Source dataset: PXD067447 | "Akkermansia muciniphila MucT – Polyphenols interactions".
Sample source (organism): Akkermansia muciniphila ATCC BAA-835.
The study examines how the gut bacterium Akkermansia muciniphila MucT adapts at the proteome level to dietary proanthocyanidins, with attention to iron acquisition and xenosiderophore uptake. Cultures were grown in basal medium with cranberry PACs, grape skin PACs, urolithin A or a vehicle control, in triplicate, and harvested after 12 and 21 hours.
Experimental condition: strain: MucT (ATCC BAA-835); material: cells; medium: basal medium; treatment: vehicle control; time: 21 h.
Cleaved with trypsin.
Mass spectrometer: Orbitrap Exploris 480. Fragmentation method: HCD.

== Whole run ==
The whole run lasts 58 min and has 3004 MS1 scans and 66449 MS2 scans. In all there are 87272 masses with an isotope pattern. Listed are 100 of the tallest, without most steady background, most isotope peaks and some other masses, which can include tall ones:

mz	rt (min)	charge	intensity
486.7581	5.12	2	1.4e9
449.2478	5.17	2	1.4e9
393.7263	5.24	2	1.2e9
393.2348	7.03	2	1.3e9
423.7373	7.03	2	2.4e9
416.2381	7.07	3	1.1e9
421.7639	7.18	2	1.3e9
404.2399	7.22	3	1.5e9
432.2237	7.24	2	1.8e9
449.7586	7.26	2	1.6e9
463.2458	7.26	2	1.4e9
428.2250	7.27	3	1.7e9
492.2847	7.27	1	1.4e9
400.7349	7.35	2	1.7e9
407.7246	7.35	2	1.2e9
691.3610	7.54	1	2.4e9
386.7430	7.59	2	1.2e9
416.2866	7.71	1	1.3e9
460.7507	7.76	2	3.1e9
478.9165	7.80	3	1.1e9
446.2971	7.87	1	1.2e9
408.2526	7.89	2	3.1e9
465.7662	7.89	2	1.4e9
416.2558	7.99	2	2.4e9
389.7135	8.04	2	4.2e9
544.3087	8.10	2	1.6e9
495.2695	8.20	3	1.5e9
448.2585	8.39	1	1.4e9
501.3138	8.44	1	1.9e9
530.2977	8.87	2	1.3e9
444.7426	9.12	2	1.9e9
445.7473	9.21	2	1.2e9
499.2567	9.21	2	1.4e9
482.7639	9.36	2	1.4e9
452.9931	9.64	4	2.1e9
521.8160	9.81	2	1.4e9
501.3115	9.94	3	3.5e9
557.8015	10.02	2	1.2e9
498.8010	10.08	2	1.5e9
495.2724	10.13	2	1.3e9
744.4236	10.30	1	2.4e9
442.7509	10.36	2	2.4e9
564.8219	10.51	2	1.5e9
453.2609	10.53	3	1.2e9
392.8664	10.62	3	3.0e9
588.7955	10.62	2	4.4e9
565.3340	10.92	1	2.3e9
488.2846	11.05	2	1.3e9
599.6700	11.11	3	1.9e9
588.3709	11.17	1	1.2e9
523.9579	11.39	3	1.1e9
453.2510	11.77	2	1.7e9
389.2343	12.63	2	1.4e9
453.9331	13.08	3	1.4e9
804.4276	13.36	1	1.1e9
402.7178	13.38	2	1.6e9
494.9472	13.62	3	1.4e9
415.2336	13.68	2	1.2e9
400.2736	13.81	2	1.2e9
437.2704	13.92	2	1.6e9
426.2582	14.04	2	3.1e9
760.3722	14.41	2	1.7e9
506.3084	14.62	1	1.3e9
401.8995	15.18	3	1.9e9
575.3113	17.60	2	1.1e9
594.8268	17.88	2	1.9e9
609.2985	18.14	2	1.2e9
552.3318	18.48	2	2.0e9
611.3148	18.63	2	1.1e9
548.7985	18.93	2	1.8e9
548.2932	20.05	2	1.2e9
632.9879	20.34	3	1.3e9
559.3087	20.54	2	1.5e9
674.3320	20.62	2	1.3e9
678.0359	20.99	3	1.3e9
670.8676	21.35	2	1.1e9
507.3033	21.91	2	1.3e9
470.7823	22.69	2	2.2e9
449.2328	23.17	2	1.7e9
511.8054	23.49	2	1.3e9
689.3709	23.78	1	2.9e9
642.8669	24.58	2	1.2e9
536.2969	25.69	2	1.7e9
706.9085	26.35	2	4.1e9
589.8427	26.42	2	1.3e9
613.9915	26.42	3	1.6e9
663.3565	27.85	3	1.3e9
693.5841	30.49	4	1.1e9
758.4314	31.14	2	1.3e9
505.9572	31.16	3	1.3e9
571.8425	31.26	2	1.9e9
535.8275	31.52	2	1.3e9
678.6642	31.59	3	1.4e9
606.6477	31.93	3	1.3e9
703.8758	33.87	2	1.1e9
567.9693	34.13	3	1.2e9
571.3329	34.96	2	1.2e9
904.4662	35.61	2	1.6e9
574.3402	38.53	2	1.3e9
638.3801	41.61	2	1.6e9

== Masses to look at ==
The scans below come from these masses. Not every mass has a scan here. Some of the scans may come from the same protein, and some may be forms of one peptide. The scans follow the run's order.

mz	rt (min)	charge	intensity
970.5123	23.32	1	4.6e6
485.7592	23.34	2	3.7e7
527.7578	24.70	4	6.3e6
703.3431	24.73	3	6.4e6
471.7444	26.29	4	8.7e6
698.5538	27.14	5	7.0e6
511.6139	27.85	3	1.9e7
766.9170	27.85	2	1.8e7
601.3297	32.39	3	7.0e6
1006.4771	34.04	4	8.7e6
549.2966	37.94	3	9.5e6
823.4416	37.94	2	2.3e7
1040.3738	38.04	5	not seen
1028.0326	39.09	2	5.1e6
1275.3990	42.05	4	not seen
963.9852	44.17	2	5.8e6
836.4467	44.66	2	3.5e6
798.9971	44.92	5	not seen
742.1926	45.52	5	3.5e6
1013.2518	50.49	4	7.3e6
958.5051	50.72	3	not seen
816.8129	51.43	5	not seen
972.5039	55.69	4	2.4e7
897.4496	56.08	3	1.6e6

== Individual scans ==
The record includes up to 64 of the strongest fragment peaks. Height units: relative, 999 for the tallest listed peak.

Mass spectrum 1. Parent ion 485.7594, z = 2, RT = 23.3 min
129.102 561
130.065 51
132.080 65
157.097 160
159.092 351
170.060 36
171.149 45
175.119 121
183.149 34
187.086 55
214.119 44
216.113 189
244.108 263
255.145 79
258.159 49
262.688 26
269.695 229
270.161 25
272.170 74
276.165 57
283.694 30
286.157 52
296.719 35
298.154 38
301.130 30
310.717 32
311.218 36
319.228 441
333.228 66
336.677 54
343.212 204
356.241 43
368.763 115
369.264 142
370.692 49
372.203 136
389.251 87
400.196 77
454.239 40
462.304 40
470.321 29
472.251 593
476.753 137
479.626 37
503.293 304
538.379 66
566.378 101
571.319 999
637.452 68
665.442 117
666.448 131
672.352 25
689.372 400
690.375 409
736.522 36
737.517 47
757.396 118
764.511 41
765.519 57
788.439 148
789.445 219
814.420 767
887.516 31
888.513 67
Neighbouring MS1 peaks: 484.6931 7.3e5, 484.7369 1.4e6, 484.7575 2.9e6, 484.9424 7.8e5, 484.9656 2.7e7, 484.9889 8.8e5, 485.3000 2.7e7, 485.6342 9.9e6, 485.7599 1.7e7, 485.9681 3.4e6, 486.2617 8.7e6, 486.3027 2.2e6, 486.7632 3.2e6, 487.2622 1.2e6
Call: GVGWVEAPR, 0.99
Protein: Nickel-dependent hydrogenase large subunit (Amuc_2129, B2UPR0)
Labelled peaks: y5 (571.32), y7 (814.42), y4 (472.25), a2 (129.10), immonium W (159.09), int(GW) (244.11), y3 (343.21), int(GW-CO) (216.11), b2 (157.10), prec-H2O^2+ (476.75), a4 (372.20), y1 (175.12), y6 (757.40), y2-NH3 (255.15), b4 (400.20), y2 (272.17), y6-NH3^2+ (370.69), b3 (214.12), y4-H2O (454.24)
Further peaks fit a co-eluting peptide: ARKPIVVWNITR (3+), giving y2 (276.17), b3 (356.24), y3 (389.25), y4 (503.29), b5 (566.38), b6 (665.44), y5 (689.37), b7 (764.51), y6 (788.44)

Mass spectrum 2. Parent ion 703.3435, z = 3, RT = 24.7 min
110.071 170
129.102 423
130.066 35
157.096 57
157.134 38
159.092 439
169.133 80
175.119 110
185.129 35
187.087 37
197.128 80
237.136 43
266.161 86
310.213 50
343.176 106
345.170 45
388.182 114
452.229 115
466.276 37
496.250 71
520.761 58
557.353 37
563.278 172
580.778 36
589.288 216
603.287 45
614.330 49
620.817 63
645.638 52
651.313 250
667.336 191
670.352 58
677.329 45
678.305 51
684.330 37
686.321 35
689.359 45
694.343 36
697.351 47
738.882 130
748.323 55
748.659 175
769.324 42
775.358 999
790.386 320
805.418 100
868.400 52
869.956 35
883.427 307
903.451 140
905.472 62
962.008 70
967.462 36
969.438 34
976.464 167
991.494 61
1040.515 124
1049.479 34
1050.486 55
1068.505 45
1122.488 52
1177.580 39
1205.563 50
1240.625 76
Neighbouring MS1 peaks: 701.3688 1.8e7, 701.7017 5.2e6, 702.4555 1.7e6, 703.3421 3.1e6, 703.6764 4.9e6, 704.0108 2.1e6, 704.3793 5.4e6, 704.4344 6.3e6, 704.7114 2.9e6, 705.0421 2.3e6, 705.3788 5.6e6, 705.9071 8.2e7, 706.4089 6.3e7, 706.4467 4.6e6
Call: GVWWCHVTVHKPDSTAER, 0.99
Protein: Uncharacterized protein (Amuc_1188, B2URC8)
Labelled peaks: y7 (775.36), immonium W (159.09), a2 (129.10), y14^2+ (790.39), y15^2+ (883.43), y16^3+ (651.31), y15^3+ (589.29), b11^2+ (667.34), y5 (563.28), immonium H (110.07), y16^2+ (976.46), y8 (903.45), y13^2+ (738.88), y9 (1040.52), y8^2+ (452.23), y7^2+ (388.18), y1 (175.12), b3 (343.18), int(HK) (266.16), y11 (1240.63), y11^2+ (620.82), y9^2+ (520.76), y12^2+ (670.35), b2 (157.10), b7 (868.40), y6 (678.31), b10 (1205.56), b10^2+ (603.29), b9 (1068.51), int(HV) (237.14), b6 (769.32), a10 (1177.58), int(TVHK) (466.28), y17^3+ (684.33), b17^2+ (967.46), b8 (969.44)

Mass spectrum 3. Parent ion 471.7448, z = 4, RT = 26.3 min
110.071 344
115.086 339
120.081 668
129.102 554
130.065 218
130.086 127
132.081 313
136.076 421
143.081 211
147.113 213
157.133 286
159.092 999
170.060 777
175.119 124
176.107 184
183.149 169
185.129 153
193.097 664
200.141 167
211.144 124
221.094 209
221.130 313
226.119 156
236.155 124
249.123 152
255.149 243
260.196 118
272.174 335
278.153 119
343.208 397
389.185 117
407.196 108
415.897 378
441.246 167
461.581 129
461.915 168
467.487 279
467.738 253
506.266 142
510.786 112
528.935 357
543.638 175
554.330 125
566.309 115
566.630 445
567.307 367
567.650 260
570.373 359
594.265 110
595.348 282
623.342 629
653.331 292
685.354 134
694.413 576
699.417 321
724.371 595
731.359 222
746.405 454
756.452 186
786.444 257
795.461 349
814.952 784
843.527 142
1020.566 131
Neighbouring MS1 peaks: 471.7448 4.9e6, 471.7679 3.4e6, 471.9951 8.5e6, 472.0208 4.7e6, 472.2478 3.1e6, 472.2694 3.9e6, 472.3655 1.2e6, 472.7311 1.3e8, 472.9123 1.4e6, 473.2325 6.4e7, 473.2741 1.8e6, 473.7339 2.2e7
Call: WLSDHPQYTWVKAPR, 0.99
Protein: Nickel-dependent hydrogenase large subunit (Amuc_2129, B2UPR0)
Labelled peaks: immonium W (159.09), y10^2+ (623.34), y14^3+ (566.63), immonium Y (136.08), y3 (343.21), y10^3+ (415.90), y5 (570.37), y13^3+ (528.94), immonium H (110.07), y2 (272.17), prec-NH3^4+ (467.49), prec-NH3^4+ 13C (467.74), y2-NH3 (255.15), y6 (756.45), y11^3+ 13C (461.92), y8 (1020.57), y11^3+ (461.58), y1 (175.12), y4^2+ (236.16), int(PQY) (389.19), y9-NH3^2+ (566.31), y8^2+ (510.79)
Further peaks fit a co-eluting peptide: GYAFVEMK (2+), giving y1 (147.11), b2 (221.09), y2 (278.15), y3 (407.20), y4 (506.27), y5 (653.33), y6 (724.37)

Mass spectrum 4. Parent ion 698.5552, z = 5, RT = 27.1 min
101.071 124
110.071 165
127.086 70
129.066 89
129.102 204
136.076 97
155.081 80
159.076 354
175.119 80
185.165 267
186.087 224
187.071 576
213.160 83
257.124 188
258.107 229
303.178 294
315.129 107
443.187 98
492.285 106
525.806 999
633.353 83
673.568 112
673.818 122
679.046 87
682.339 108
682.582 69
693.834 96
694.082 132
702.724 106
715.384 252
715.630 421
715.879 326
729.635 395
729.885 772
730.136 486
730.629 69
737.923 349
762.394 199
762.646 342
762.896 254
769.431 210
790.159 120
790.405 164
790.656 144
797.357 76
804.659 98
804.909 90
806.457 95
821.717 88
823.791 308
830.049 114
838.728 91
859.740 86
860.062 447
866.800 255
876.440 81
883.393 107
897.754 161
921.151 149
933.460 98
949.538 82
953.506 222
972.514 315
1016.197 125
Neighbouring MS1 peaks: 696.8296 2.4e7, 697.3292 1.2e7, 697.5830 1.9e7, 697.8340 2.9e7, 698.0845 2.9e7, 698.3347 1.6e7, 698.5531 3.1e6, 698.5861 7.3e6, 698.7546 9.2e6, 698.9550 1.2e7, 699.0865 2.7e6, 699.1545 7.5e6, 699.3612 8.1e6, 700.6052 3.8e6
Call: DAAGQMGPYEYSLAHTGKHPLVDPSRPVEPLR, 0.99
Protein: Nickel-dependent hydrogenase large subunit (Amuc_2129, B2UPR0)
Labelled peaks: y9^2+ (525.81), b2 (187.07), a2 (159.08), y13^2+ (737.92), y26^3+ (972.51), y22^3+ (823.79), int(LV-CO) (185.17), y23^3+ (866.80), b3 (258.11), int(GQ) (186.09), y25^3+ (953.51), y21^3+ (769.43), int(AGQ) (257.12), immonium H (110.07), y24^3+ (921.15), y27^3+ (1016.20), immonium Q (101.07), b4 (315.13), y13^3+ (492.29), y19^3+ (702.72), b5 (443.19), immonium Y (136.08), y14^2+ (806.46), int(AG) (129.07), y18^3+ (679.05), int(LV) (213.16), y17^3+ (633.35), y17^2+ (949.54), y1 (175.12), int(GP) (155.08), int(GP-CO) (127.09)

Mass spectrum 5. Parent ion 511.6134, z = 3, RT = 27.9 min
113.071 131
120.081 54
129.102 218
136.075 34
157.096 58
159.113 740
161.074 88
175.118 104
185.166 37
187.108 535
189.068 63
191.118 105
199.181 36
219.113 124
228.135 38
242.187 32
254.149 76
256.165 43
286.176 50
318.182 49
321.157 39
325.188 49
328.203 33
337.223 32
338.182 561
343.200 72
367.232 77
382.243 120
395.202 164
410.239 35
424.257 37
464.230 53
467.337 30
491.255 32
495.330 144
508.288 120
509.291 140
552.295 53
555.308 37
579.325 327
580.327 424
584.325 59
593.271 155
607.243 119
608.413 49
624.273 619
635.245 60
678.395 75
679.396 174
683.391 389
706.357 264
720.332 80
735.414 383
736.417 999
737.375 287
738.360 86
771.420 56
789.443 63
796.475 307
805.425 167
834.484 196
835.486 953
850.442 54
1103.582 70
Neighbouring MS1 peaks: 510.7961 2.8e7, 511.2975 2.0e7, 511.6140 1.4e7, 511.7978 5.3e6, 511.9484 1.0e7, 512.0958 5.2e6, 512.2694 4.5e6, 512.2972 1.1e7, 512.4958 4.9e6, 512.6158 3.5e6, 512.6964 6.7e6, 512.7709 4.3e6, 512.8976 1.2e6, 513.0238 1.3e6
Call: GMIKPGVLLNGDYR, 0.99
Protein: Nickel-dependent hydrogenase large subunit (Amuc_2129, B2UPR0)
Labelled peaks: y5 (624.27), y2 (338.18), b7 (683.39), b8 (796.48), b5-H2O (509.29), int(KPGV) (382.24), y5-NH3 (607.24), y1 (175.12), a2 (161.07), y6-NH3 (720.33), int(PGVL) (367.23), int(PGV) (254.15), y10 (1103.58), b2 (189.07), b6 (584.33), y7 (850.44), y10^2+ (552.30), y2-NH3 (321.16), immonium Y (136.08)
Further peaks fit a co-eluting peptide: SVVGVALGYR (2+), giving b2 (187.11), b3 (286.18), b4 (343.20), y3 (395.20), y4 (508.29), y5 (579.33), y6 (678.40), y7 (735.41), y8 (834.48)

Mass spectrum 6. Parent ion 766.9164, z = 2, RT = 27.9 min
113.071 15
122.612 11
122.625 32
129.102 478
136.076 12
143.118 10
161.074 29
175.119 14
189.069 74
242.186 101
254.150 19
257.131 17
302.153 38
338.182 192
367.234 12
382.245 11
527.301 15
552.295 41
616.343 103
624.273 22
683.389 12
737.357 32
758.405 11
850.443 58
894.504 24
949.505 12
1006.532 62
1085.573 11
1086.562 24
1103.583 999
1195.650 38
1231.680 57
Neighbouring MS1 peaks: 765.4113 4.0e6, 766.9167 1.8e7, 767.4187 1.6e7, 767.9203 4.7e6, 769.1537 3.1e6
Same neutral mass as scan 5, in a different charge state and at about the same time. Shared peaks include scan 5's b2, b7, y1, y2, y5, y7, y10 and y10^2+.
Call: GMIKPGVLLNGDYR, 0.99
Protein: Nickel-dependent hydrogenase large subunit (Amuc_2129, B2UPR0)
Labelled peaks: y10 (1103.58), y2 (338.18), y11^2+ (616.34), int(IK) (242.19), b2 (189.07), y9 (1006.53), y7 (850.44), y11 (1231.68), y10^2+ (552.30), b12 (1195.65), b3 (302.15), y6 (737.36), a2 (161.07), y10-NH3 (1086.56), y5 (624.27), int(PGV) (254.15), b5 (527.30), y1 (175.12), int(PGVL) (367.23), y8 (949.51), b7 (683.39), immonium Y (136.08), int(KPGV) (382.25), prec-NH3^2+ (758.41), y10-H2O (1085.57)

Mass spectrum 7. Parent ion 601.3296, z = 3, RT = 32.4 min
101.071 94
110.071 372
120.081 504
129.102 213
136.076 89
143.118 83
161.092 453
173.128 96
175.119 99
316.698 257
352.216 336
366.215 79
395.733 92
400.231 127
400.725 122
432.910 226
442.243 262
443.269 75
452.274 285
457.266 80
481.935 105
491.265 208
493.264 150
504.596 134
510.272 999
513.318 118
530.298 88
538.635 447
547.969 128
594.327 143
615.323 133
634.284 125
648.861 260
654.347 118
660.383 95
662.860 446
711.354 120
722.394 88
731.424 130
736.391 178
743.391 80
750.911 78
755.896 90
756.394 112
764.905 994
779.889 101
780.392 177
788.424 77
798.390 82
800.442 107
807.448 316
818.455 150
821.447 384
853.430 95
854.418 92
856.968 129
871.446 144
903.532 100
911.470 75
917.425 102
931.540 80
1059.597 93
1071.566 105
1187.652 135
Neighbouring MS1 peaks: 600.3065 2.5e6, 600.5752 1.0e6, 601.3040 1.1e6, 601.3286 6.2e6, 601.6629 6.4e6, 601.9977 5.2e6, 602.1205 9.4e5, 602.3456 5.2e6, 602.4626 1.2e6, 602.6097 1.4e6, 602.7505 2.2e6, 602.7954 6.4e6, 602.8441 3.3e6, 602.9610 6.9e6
Call: RDKIFASIQQHFGIAA, 0.99
Protein: Uncharacterized protein (Amuc_1188, B2URC8)
Labelled peaks: b13^2+ (764.91), immonium F (120.08), y2 (161.09), b11^2+ (662.86), b14^2+ (821.45), immonium H (110.07), b12^2+ (736.39), b7 (818.46), y8 (871.45), b10^2+ (594.33), b10 (1187.65), y6 (615.32), b6 (731.42), b15^2+ (856.97), b3 (400.23), b7-H2O^2+ (400.73), b4 (513.32), b11-NH3^2+ (654.35), b13-NH3^2+ (756.39), b7-H2O (800.44), y10 (1071.57), b5 (660.38), immonium Q (101.07), b9 (1059.60), y8-NH3 (854.42), b13-H2O^2+ (755.90), b9^2+ (530.30), b8 (931.54), y7 (743.39), b8-H2O^2+ (457.27), b6^2+ (366.22)

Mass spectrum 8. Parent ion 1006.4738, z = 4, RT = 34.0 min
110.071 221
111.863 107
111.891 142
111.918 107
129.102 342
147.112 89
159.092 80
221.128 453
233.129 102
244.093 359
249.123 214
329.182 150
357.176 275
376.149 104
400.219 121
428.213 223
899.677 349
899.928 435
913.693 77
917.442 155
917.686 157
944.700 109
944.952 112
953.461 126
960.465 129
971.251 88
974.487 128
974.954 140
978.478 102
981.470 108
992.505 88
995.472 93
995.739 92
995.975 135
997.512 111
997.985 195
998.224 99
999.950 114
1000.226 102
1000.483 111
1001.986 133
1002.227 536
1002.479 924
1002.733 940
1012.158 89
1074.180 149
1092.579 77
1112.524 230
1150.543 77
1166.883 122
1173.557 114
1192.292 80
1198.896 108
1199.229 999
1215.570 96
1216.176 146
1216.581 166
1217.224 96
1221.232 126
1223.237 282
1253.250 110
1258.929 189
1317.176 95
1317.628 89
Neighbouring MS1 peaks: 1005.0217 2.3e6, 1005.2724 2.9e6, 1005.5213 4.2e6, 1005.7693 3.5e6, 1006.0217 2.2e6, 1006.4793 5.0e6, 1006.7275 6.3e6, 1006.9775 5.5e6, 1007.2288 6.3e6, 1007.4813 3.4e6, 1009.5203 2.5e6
Call: DAGLAPYDGETNADYN(deam)GPRPPYKWLSDHPQYTWVK, 0.30
Protein: Nickel-dependent hydrogenase large subunit (Amuc_2129, B2UPR0), if the peptide is right
Labelled peaks: y30^3+ (1199.23), prec-NH3^4+ 13C2 (1002.73), prec-NH3^4+ 13C (1002.48), prec-NH3^4+ (1002.23), b3 (244.09), y1-H2O (129.10), b4 (357.18), y28^3+ (1112.52), b5 (428.21), immonium H (110.07), y14-NH3^2+ (917.44), a4 (329.18), y27^3+ (1074.18), prec-H2O^4+ (1001.99), y15^2+ (974.49), y29^3+ (1166.88), a5 (400.22), y9 (1173.56), int(PYD) (376.15), y24^3+ (978.48), y21^2+ (1317.18), y1 (147.11), y25^3+ (1012.16), immonium W (159.09)

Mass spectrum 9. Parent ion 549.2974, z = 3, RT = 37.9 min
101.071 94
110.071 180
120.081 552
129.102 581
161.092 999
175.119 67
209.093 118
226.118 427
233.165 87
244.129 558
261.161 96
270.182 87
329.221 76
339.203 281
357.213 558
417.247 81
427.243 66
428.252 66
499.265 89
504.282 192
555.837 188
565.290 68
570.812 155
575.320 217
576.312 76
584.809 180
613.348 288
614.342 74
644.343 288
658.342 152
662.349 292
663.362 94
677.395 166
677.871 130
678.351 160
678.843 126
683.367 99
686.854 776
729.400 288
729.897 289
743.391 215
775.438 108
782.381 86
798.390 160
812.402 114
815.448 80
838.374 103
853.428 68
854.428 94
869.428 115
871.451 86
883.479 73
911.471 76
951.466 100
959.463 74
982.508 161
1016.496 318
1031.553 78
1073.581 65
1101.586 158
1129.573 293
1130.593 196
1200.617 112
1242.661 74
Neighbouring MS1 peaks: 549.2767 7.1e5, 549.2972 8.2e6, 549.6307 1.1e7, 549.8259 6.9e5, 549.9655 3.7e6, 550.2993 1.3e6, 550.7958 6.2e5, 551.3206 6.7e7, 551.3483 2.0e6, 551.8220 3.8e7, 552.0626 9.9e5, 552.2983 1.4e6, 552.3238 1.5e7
Against scan 7, this peptide measures about 156.10 Da lighter. Shared peaks include that scan's y2, y7 and y8. Moved by the same mass: that scan's b3 to 244.13 (b2 here), b4 to 357.21 (b3 here), b5 to 504.28 (b4 here), b6 to 575.32 (b5 here), b7 to 662.35 (b6 here).
Call: DKIFASIQQHFGIAA, 0.99
Protein: Uncharacterized protein (Amuc_1188, B2URC8)
Labelled peaks: y2 (161.09), b12^2+ (686.85), b2 (244.13), b3 (357.21), immonium F (120.08), b2-H2O (226.12), b6 (662.35), b6-H2O (644.34), b3-H2O (339.20), b5 (575.32), y7 (743.39), b4 (504.28), immonium H (110.07), b10^2+ (584.81), b11^2+ (658.34), b7 (775.44), int(IF) (261.16), y8-NH3 (854.43), immonium Q (101.07), int(IF-CO) (233.17), y8 (871.45), b9 (1031.55), a3 (329.22)

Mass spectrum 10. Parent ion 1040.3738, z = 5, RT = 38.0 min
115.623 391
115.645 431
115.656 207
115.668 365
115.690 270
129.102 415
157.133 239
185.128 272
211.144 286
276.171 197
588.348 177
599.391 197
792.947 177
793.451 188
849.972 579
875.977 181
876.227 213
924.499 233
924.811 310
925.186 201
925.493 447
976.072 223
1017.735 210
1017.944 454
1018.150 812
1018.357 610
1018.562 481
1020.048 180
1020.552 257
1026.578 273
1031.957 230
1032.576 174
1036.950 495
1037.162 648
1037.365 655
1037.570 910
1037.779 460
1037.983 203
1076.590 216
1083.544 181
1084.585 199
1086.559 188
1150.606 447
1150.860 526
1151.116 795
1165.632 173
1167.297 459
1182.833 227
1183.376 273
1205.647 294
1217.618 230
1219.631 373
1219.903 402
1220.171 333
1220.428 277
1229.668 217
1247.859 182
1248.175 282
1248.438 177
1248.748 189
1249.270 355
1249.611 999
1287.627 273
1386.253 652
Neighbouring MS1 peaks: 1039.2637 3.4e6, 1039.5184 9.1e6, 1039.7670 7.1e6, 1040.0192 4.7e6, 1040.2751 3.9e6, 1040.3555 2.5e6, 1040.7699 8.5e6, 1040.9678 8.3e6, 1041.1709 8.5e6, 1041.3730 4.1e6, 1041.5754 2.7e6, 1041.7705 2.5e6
Call: no reliable match

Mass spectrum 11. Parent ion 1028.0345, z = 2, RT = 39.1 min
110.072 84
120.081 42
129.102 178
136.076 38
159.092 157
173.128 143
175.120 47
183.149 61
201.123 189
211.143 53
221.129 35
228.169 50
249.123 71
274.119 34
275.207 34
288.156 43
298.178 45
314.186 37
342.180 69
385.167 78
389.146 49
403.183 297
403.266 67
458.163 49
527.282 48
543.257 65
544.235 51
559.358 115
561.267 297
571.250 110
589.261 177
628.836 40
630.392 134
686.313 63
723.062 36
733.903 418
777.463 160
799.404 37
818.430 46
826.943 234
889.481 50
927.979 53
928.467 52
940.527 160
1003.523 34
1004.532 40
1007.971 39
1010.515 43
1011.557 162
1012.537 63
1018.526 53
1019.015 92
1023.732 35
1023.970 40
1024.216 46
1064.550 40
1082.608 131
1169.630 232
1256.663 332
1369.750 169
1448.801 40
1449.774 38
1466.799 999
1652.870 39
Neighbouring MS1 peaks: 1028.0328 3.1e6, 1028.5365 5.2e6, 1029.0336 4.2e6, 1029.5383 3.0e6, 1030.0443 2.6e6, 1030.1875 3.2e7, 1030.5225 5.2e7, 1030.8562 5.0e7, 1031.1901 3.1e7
Call: SLSDWPLSSAAYFAGVQKK, 0.99
Protein: Nickel-dependent hydrogenase large subunit (Amuc_2129, B2UPR0)
Labelled peaks: y14 (1466.80), y14^2+ (733.90), y12 (1256.66), a5 (561.27), b4 (403.18), y15^2+ (826.94), y11 (1169.63), b2 (201.12), y1-H2O (129.10), b5 (589.26), y13 (1369.75), y9 (1011.56), y8 (940.53), y7 (777.46), immonium W (159.09), a2 (173.13), y6 (630.39), y10 (1082.61), y5 (559.36), b5-H2O (571.25), prec-H2O^2+ (1019.02), b4-H2O (385.17), y3 (403.27), b6 (686.31), int(PL-CO) (183.15), y17^2+ (927.98), int(PL) (211.14), int(SDW) (389.15), int(PLSSAA) (527.28), y15-NH3^2+ (818.43), int(PLS) (298.18), b3 (288.16), immonium F (120.08), y12^2+ (628.84), y14-H2O (1448.80), y15 (1652.87), immonium Y (136.08), y14-NH3 (1449.77), b7 (799.40), y2 (275.21)

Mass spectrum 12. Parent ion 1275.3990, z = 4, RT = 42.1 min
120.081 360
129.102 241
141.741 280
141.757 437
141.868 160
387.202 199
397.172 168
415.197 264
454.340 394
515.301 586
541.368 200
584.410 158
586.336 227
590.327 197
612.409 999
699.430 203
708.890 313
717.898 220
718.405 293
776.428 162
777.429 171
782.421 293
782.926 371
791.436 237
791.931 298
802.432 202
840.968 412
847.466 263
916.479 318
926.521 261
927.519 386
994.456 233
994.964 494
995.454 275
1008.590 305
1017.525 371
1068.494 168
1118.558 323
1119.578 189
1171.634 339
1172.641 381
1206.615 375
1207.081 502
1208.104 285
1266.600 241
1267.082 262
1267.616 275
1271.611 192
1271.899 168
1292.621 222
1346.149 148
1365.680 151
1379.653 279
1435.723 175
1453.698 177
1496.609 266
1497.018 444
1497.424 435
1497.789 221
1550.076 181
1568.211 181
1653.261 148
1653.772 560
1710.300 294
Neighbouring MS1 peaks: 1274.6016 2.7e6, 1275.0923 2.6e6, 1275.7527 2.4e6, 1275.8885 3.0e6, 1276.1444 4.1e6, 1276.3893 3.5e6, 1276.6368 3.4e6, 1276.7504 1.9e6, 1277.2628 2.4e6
Call: unassigned

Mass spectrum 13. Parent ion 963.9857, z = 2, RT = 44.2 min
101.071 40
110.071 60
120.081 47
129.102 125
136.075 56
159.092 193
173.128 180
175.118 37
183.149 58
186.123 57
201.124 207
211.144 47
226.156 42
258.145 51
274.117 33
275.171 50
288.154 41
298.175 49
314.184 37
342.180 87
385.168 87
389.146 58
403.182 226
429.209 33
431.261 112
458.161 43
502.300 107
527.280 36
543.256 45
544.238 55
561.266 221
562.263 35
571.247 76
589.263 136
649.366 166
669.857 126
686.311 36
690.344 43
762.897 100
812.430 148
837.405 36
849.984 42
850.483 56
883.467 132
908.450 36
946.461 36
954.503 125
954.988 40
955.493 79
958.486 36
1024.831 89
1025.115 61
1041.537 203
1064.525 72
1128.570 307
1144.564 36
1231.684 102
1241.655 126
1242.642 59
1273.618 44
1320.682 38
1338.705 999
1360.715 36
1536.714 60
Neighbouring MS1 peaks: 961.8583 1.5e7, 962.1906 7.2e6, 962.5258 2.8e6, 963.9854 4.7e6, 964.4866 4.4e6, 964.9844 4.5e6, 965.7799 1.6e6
Compared with scan 11, this peptide measures about 128.10 Da lighter. Recurring here: scan 11's b2, b3, b4, b5 and b6. Shifted by that mass: scan 11's y3 to 275.17 (y2 here), y5 to 431.26 (y4 here), y6 to 502.30 (y5 here), y7 to 649.37 (y6 here), y8 to 812.43 (y7 here).
Call: SLSDWPLSSAAYFAGVQK, 0.99
Protein: Nickel-dependent hydrogenase large subunit (Amuc_2129, B2UPR0)
Labelled peaks: y13 (1338.71), y11 (1128.57), b4 (403.18), a5 (561.27), b2 (201.12), y10 (1041.54), immonium W (159.09), a2 (173.13), y6 (649.37), y7 (812.43), b5 (589.26), y8 (883.47), y13^2+ (669.86), y12 (1241.66), y1-H2O (129.10), y9 (954.50), y4 (431.26), y5 (502.30), y14^2+ (762.90), b4-H2O (385.17), b5-H2O (571.25), int(SDW) (389.15), int(PL-CO) (183.15), immonium Y (136.08), y2-NH3 (258.15), y2 (275.17), int(PLS) (298.18), immonium F (120.08), int(PL) (211.14), b3 (288.15), immonium Q (101.07), b6 (686.31), int(PLSSAA) (527.28)

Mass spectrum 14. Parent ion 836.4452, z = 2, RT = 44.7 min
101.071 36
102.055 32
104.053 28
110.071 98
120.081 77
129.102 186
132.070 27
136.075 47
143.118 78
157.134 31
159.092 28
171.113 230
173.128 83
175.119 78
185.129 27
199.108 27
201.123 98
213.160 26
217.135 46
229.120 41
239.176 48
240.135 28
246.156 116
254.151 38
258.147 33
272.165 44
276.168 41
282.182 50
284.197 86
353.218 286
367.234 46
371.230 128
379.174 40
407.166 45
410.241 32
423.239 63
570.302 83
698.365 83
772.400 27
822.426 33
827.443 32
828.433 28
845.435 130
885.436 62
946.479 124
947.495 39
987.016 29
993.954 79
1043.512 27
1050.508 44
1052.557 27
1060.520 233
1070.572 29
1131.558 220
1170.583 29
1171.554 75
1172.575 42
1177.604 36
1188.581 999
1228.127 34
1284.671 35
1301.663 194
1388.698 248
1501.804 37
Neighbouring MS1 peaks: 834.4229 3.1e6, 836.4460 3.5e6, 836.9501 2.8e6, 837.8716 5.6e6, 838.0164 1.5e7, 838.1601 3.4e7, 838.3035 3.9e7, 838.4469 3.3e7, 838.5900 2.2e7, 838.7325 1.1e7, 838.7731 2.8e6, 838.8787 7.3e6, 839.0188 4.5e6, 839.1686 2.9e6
Call: VALSIGANTFQFFTR, 0.99
Protein: Probable endonuclease 4 (nfo, B2UQE3)
Labelled peaks: y10 (1188.58), b4-H2O (353.22), y12 (1388.70), y8 (1060.52), b2 (171.11), y9 (1131.56), y11 (1301.66), y6 (845.44), b4 (371.23), y7 (946.48), int(LS) (201.12), b3 (284.20), int(LS-CO) (173.13), y5 (698.37), y4 (570.30), y1 (175.12), a2 (143.12), immonium F (120.08), y10-NH3 (1171.55), y3 (423.24), y2 (276.17), immonium Q (101.07), int(SIG) (258.15), prec-H2O^2+ (827.44), int(AL-CO) (157.13), y10-H2O (1170.58), int(SIG-H2O) (240.14), int(AL) (185.13)

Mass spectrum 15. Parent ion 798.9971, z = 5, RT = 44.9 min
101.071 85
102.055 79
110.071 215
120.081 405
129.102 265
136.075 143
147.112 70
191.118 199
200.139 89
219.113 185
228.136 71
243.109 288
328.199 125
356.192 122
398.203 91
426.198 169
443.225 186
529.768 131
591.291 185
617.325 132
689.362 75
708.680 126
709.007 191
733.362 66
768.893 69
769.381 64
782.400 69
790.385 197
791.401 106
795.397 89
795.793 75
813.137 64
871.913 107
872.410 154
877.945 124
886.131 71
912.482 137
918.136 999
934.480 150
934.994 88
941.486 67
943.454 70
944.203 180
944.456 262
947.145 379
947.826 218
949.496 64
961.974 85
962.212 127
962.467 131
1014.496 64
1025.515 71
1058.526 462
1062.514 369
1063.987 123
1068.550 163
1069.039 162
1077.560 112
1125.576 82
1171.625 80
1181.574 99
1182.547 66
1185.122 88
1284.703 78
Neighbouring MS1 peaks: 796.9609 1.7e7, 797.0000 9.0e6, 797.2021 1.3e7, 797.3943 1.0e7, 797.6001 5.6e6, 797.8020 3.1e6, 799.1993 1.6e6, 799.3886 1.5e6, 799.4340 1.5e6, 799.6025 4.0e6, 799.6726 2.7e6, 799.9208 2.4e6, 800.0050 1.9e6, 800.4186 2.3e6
Call: FAAQVLKEDLELMEHLPGNLYNFHPGC(pam)HVGQGVEK, 0.35
Protein: Probable endonuclease 4 (nfo, B2UQE3), if the peptide is right
Labelled peaks: immonium F (120.08), y19^2+ (1062.51), int(GQG) (243.11), y1-H2O (129.10), immonium H (110.07), a2 (191.12), y14^2+ (790.39), y11^2+ (591.29), b2 (219.11), b19^2+ (1068.55), y15^2+ 13C (872.41), b16^2+ (934.48), immonium Y (136.08), y6 (617.33), y19^3+ (708.68), b15^2+ (877.95), y15^2+ (871.91), y11 (1181.57), prec-H2O^5+ (795.40), immonium Q (101.07), immonium E (102.06), y1 (147.11), y13^2+ (733.36)

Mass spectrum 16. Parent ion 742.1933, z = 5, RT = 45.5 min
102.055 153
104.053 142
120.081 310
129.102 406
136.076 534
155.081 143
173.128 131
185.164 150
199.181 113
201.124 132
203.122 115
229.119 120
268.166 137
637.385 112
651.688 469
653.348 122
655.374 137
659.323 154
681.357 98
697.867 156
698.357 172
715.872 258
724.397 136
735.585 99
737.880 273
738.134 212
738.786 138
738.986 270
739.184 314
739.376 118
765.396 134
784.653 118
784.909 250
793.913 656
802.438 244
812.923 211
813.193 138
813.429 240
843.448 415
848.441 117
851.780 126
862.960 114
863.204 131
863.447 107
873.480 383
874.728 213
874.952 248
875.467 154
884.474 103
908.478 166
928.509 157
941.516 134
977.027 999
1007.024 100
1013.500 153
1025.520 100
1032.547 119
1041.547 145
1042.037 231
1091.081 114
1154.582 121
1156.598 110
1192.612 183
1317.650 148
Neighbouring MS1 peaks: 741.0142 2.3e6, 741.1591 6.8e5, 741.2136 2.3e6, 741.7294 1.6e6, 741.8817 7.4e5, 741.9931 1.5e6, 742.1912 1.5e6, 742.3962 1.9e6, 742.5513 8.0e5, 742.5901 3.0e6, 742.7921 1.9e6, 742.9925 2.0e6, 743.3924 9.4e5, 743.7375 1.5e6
Call: none found

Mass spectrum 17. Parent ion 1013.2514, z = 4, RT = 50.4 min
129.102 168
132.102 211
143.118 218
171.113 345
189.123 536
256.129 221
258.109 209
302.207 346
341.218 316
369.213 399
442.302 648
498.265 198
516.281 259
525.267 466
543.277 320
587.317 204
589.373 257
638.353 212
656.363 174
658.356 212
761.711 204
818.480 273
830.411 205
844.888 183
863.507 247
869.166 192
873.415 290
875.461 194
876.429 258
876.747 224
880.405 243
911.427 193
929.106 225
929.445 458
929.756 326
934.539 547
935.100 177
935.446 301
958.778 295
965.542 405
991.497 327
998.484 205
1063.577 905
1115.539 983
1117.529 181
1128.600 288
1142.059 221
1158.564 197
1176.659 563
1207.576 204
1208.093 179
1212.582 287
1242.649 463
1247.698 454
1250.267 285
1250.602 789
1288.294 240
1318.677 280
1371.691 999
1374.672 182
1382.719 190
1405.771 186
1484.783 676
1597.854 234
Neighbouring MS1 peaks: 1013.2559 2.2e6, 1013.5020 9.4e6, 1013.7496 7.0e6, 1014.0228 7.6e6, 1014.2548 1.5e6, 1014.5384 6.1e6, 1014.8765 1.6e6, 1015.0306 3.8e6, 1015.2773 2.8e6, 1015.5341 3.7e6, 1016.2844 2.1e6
Call: unknown

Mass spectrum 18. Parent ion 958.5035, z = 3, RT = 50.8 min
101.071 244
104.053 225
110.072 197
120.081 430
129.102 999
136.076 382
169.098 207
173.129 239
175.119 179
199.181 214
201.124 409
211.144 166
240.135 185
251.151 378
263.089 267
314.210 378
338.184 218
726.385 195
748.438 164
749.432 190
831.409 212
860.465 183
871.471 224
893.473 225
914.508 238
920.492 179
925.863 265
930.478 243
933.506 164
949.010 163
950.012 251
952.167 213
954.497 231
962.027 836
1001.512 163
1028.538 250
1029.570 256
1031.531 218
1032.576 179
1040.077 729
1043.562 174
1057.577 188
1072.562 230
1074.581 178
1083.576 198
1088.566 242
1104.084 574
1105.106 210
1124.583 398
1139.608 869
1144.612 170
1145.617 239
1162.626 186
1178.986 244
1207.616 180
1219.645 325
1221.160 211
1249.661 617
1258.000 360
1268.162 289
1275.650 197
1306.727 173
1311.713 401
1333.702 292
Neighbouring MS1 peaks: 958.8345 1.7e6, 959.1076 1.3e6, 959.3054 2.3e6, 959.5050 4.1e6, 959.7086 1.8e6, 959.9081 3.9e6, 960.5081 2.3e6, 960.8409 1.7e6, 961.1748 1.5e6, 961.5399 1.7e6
Call: MMIGYAQGVPAIVERVDAACDKLGLPR, 0.70 / MMIGYAQGVPAIVERVDAACDKLGIPR, 0.20
The sequence fits with Ile and with Leu.
Protein: Nickel-dependent hydrogenase large subunit (Amuc_2129, B2UPR0)
Labelled peaks (top candidate): y22^2+ (1139.61), y18^2+ (962.03), y20^2+ (1040.08), y24^2+ (1249.66), y21^2+ (1104.08), immonium Y (136.08), b2 (263.09), immonium Q (101.07), immonium M (104.05), y23^2+ (1221.16), b23-H2O^2+ (1207.62), y1 (175.12), y10 (1043.56)

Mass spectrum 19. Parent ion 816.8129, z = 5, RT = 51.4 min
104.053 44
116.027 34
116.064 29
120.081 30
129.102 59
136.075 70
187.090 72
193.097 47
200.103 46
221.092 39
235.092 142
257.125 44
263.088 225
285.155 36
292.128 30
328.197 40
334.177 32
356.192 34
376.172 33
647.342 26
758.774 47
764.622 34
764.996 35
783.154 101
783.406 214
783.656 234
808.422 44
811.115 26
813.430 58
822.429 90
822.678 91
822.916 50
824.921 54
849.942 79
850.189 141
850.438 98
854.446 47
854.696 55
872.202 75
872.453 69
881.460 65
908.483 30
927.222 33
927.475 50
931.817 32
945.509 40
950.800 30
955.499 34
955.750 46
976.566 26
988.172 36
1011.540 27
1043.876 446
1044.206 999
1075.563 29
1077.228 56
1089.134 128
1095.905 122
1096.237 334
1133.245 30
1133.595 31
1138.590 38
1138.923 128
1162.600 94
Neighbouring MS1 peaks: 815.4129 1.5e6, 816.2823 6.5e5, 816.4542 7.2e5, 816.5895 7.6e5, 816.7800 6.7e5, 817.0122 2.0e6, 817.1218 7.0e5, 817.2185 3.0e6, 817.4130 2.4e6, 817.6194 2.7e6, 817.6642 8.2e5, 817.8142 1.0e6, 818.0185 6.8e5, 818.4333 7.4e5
Call: MMIGYAQGVPAIVERVDAACDKLGLPRDNAFMNSTLGR, 0.60
Protein: Nickel-dependent hydrogenase large subunit (Amuc_2129, B2UPR0), if the peptide is right
Labelled peaks: y29^3+ 13C (1044.21), y29^3+ (1043.88), y31^3+ 13C (1096.24), b2 (263.09), a2 (235.09), y32^3+ 13C (1138.92), y31^3+ (1095.91), b16-NH3^2+ 13C (850.44), b16-NH3^2+ (849.94), immonium Y (136.08), y16-H2O^2+ (872.45), y16^2+ (881.46), y15^2+ (824.92), int(AQG) (257.13), immonium M (104.05), y3-NH3 (328.20), y17^2+ (945.51), y32^3+ (1138.59), int(QGV) (285.16), int(AQGV) (356.19), b3 (376.17), int(IGY) (334.18), immonium F (120.08), int(GYA) (292.13), y6 (647.34)

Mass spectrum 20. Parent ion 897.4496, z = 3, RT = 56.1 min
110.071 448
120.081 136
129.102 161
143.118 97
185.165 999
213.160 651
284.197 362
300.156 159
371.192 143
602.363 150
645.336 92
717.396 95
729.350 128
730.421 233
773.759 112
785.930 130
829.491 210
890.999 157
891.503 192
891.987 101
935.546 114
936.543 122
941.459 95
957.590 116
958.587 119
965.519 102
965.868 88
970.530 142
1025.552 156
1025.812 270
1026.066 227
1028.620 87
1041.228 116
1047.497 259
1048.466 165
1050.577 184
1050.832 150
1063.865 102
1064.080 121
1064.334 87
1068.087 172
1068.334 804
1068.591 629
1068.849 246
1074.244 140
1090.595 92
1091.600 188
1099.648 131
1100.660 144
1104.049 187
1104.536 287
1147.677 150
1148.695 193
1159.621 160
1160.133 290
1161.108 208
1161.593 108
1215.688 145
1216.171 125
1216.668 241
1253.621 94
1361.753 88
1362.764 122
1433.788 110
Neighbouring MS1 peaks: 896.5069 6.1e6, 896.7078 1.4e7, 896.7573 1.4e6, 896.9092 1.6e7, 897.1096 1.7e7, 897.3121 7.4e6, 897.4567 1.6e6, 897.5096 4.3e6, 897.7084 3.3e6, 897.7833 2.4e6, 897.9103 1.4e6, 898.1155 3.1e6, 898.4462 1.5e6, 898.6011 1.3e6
Call: ALDALINVDMMVDQLQEMTDRIR, 0.90
Protein: Nickel-dependent hydrogenase large subunit (Amuc_2129, B2UPR0)
Labelled peaks: y17^2+ (1047.50), y18^2+ (1104.05), b3 (300.16), b4 (371.19), y9 (1161.59), y21^2+ (1253.62), y10^2+ (645.34)

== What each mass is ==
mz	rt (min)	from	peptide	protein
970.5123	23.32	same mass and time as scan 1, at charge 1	GVGWVEAPR	Nickel-dependent hydrogenase large subunit (B2UPR0)
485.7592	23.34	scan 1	GVGWVEAPR	Nickel-dependent hydrogenase large subunit (B2UPR0)
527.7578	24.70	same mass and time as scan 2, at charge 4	GVWWCHVTVHKPDSTAER	Uncharacterized protein (B2URC8)
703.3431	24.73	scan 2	GVWWCHVTVHKPDSTAER	Uncharacterized protein (B2URC8)
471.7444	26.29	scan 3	WLSDHPQYTWVKAPR	Nickel-dependent hydrogenase large subunit (B2UPR0)
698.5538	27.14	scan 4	DAAGQMGPYEYSLAHTGKHPLVDPSRPVEPLR	Nickel-dependent hydrogenase large subunit (B2UPR0)
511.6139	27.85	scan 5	GMIKPGVLLNGDYR	Nickel-dependent hydrogenase large subunit (B2UPR0)
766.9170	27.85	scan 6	GMIKPGVLLNGDYR	Nickel-dependent hydrogenase large subunit (B2UPR0)
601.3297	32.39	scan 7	RDKIFASIQQHFGIAA	Uncharacterized protein (B2URC8)
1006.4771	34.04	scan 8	DAGLAPYDGETNADYN(deam)GPRPPYKWLSDHPQYTWVK (only a guess)	Nickel-dependent hydrogenase large subunit (B2UPR0), if the peptide is right
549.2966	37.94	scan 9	DKIFASIQQHFGIAA	Uncharacterized protein (B2URC8)
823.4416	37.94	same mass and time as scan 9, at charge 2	DKIFASIQQHFGIAA	Uncharacterized protein (B2URC8)
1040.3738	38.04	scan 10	unlabelled	-
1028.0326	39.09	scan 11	SLSDWPLSSAAYFAGVQKK	Nickel-dependent hydrogenase large subunit (B2UPR0)
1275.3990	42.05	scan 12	unlabelled	-
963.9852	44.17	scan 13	SLSDWPLSSAAYFAGVQK	Nickel-dependent hydrogenase large subunit (B2UPR0)
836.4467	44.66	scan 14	VALSIGANTFQFFTR	nfo
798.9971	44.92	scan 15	FAAQVLKEDLELMEHLPGNLYNFHPGC(pam)HVGQGVEK (only a guess)	nfo, if the peptide is right
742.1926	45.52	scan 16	unlabelled	-
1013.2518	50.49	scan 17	unlabelled	-
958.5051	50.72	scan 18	MMIGYAQGVPAIVERVDAACDKLGLPR (I or L uncertain)	Nickel-dependent hydrogenase large subunit (B2UPR0)
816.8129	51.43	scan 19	MMIGYAQGVPAIVERVDAACDKLGLPRDNAFMNSTLGR (uncertain)	Nickel-dependent hydrogenase large subunit (B2UPR0), if the peptide is right
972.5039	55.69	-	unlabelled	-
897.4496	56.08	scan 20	ALDALINVDMMVDQLQEMTDRIR	Nickel-dependent hydrogenase large subunit (B2UPR0)

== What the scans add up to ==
- Scans 1, 3, 4, 5, 6, 11, 13, 18 and 20: 8 peptides of Nickel-dependent hydrogenase large subunit (Amuc_2129, B2UPR0). These scans cover residues 146-164, 309-322, 371-385, 399-425, 441-463, 486-494 and 525-556 of its 585 residues. Scans 8 and 19 may belong here too.
- Scans 2, 7 and 9: 3 peptides of Uncharacterized protein (Amuc_1188, B2URC8). These scans cover residues 25-42 and 59-74 of its 74 residues.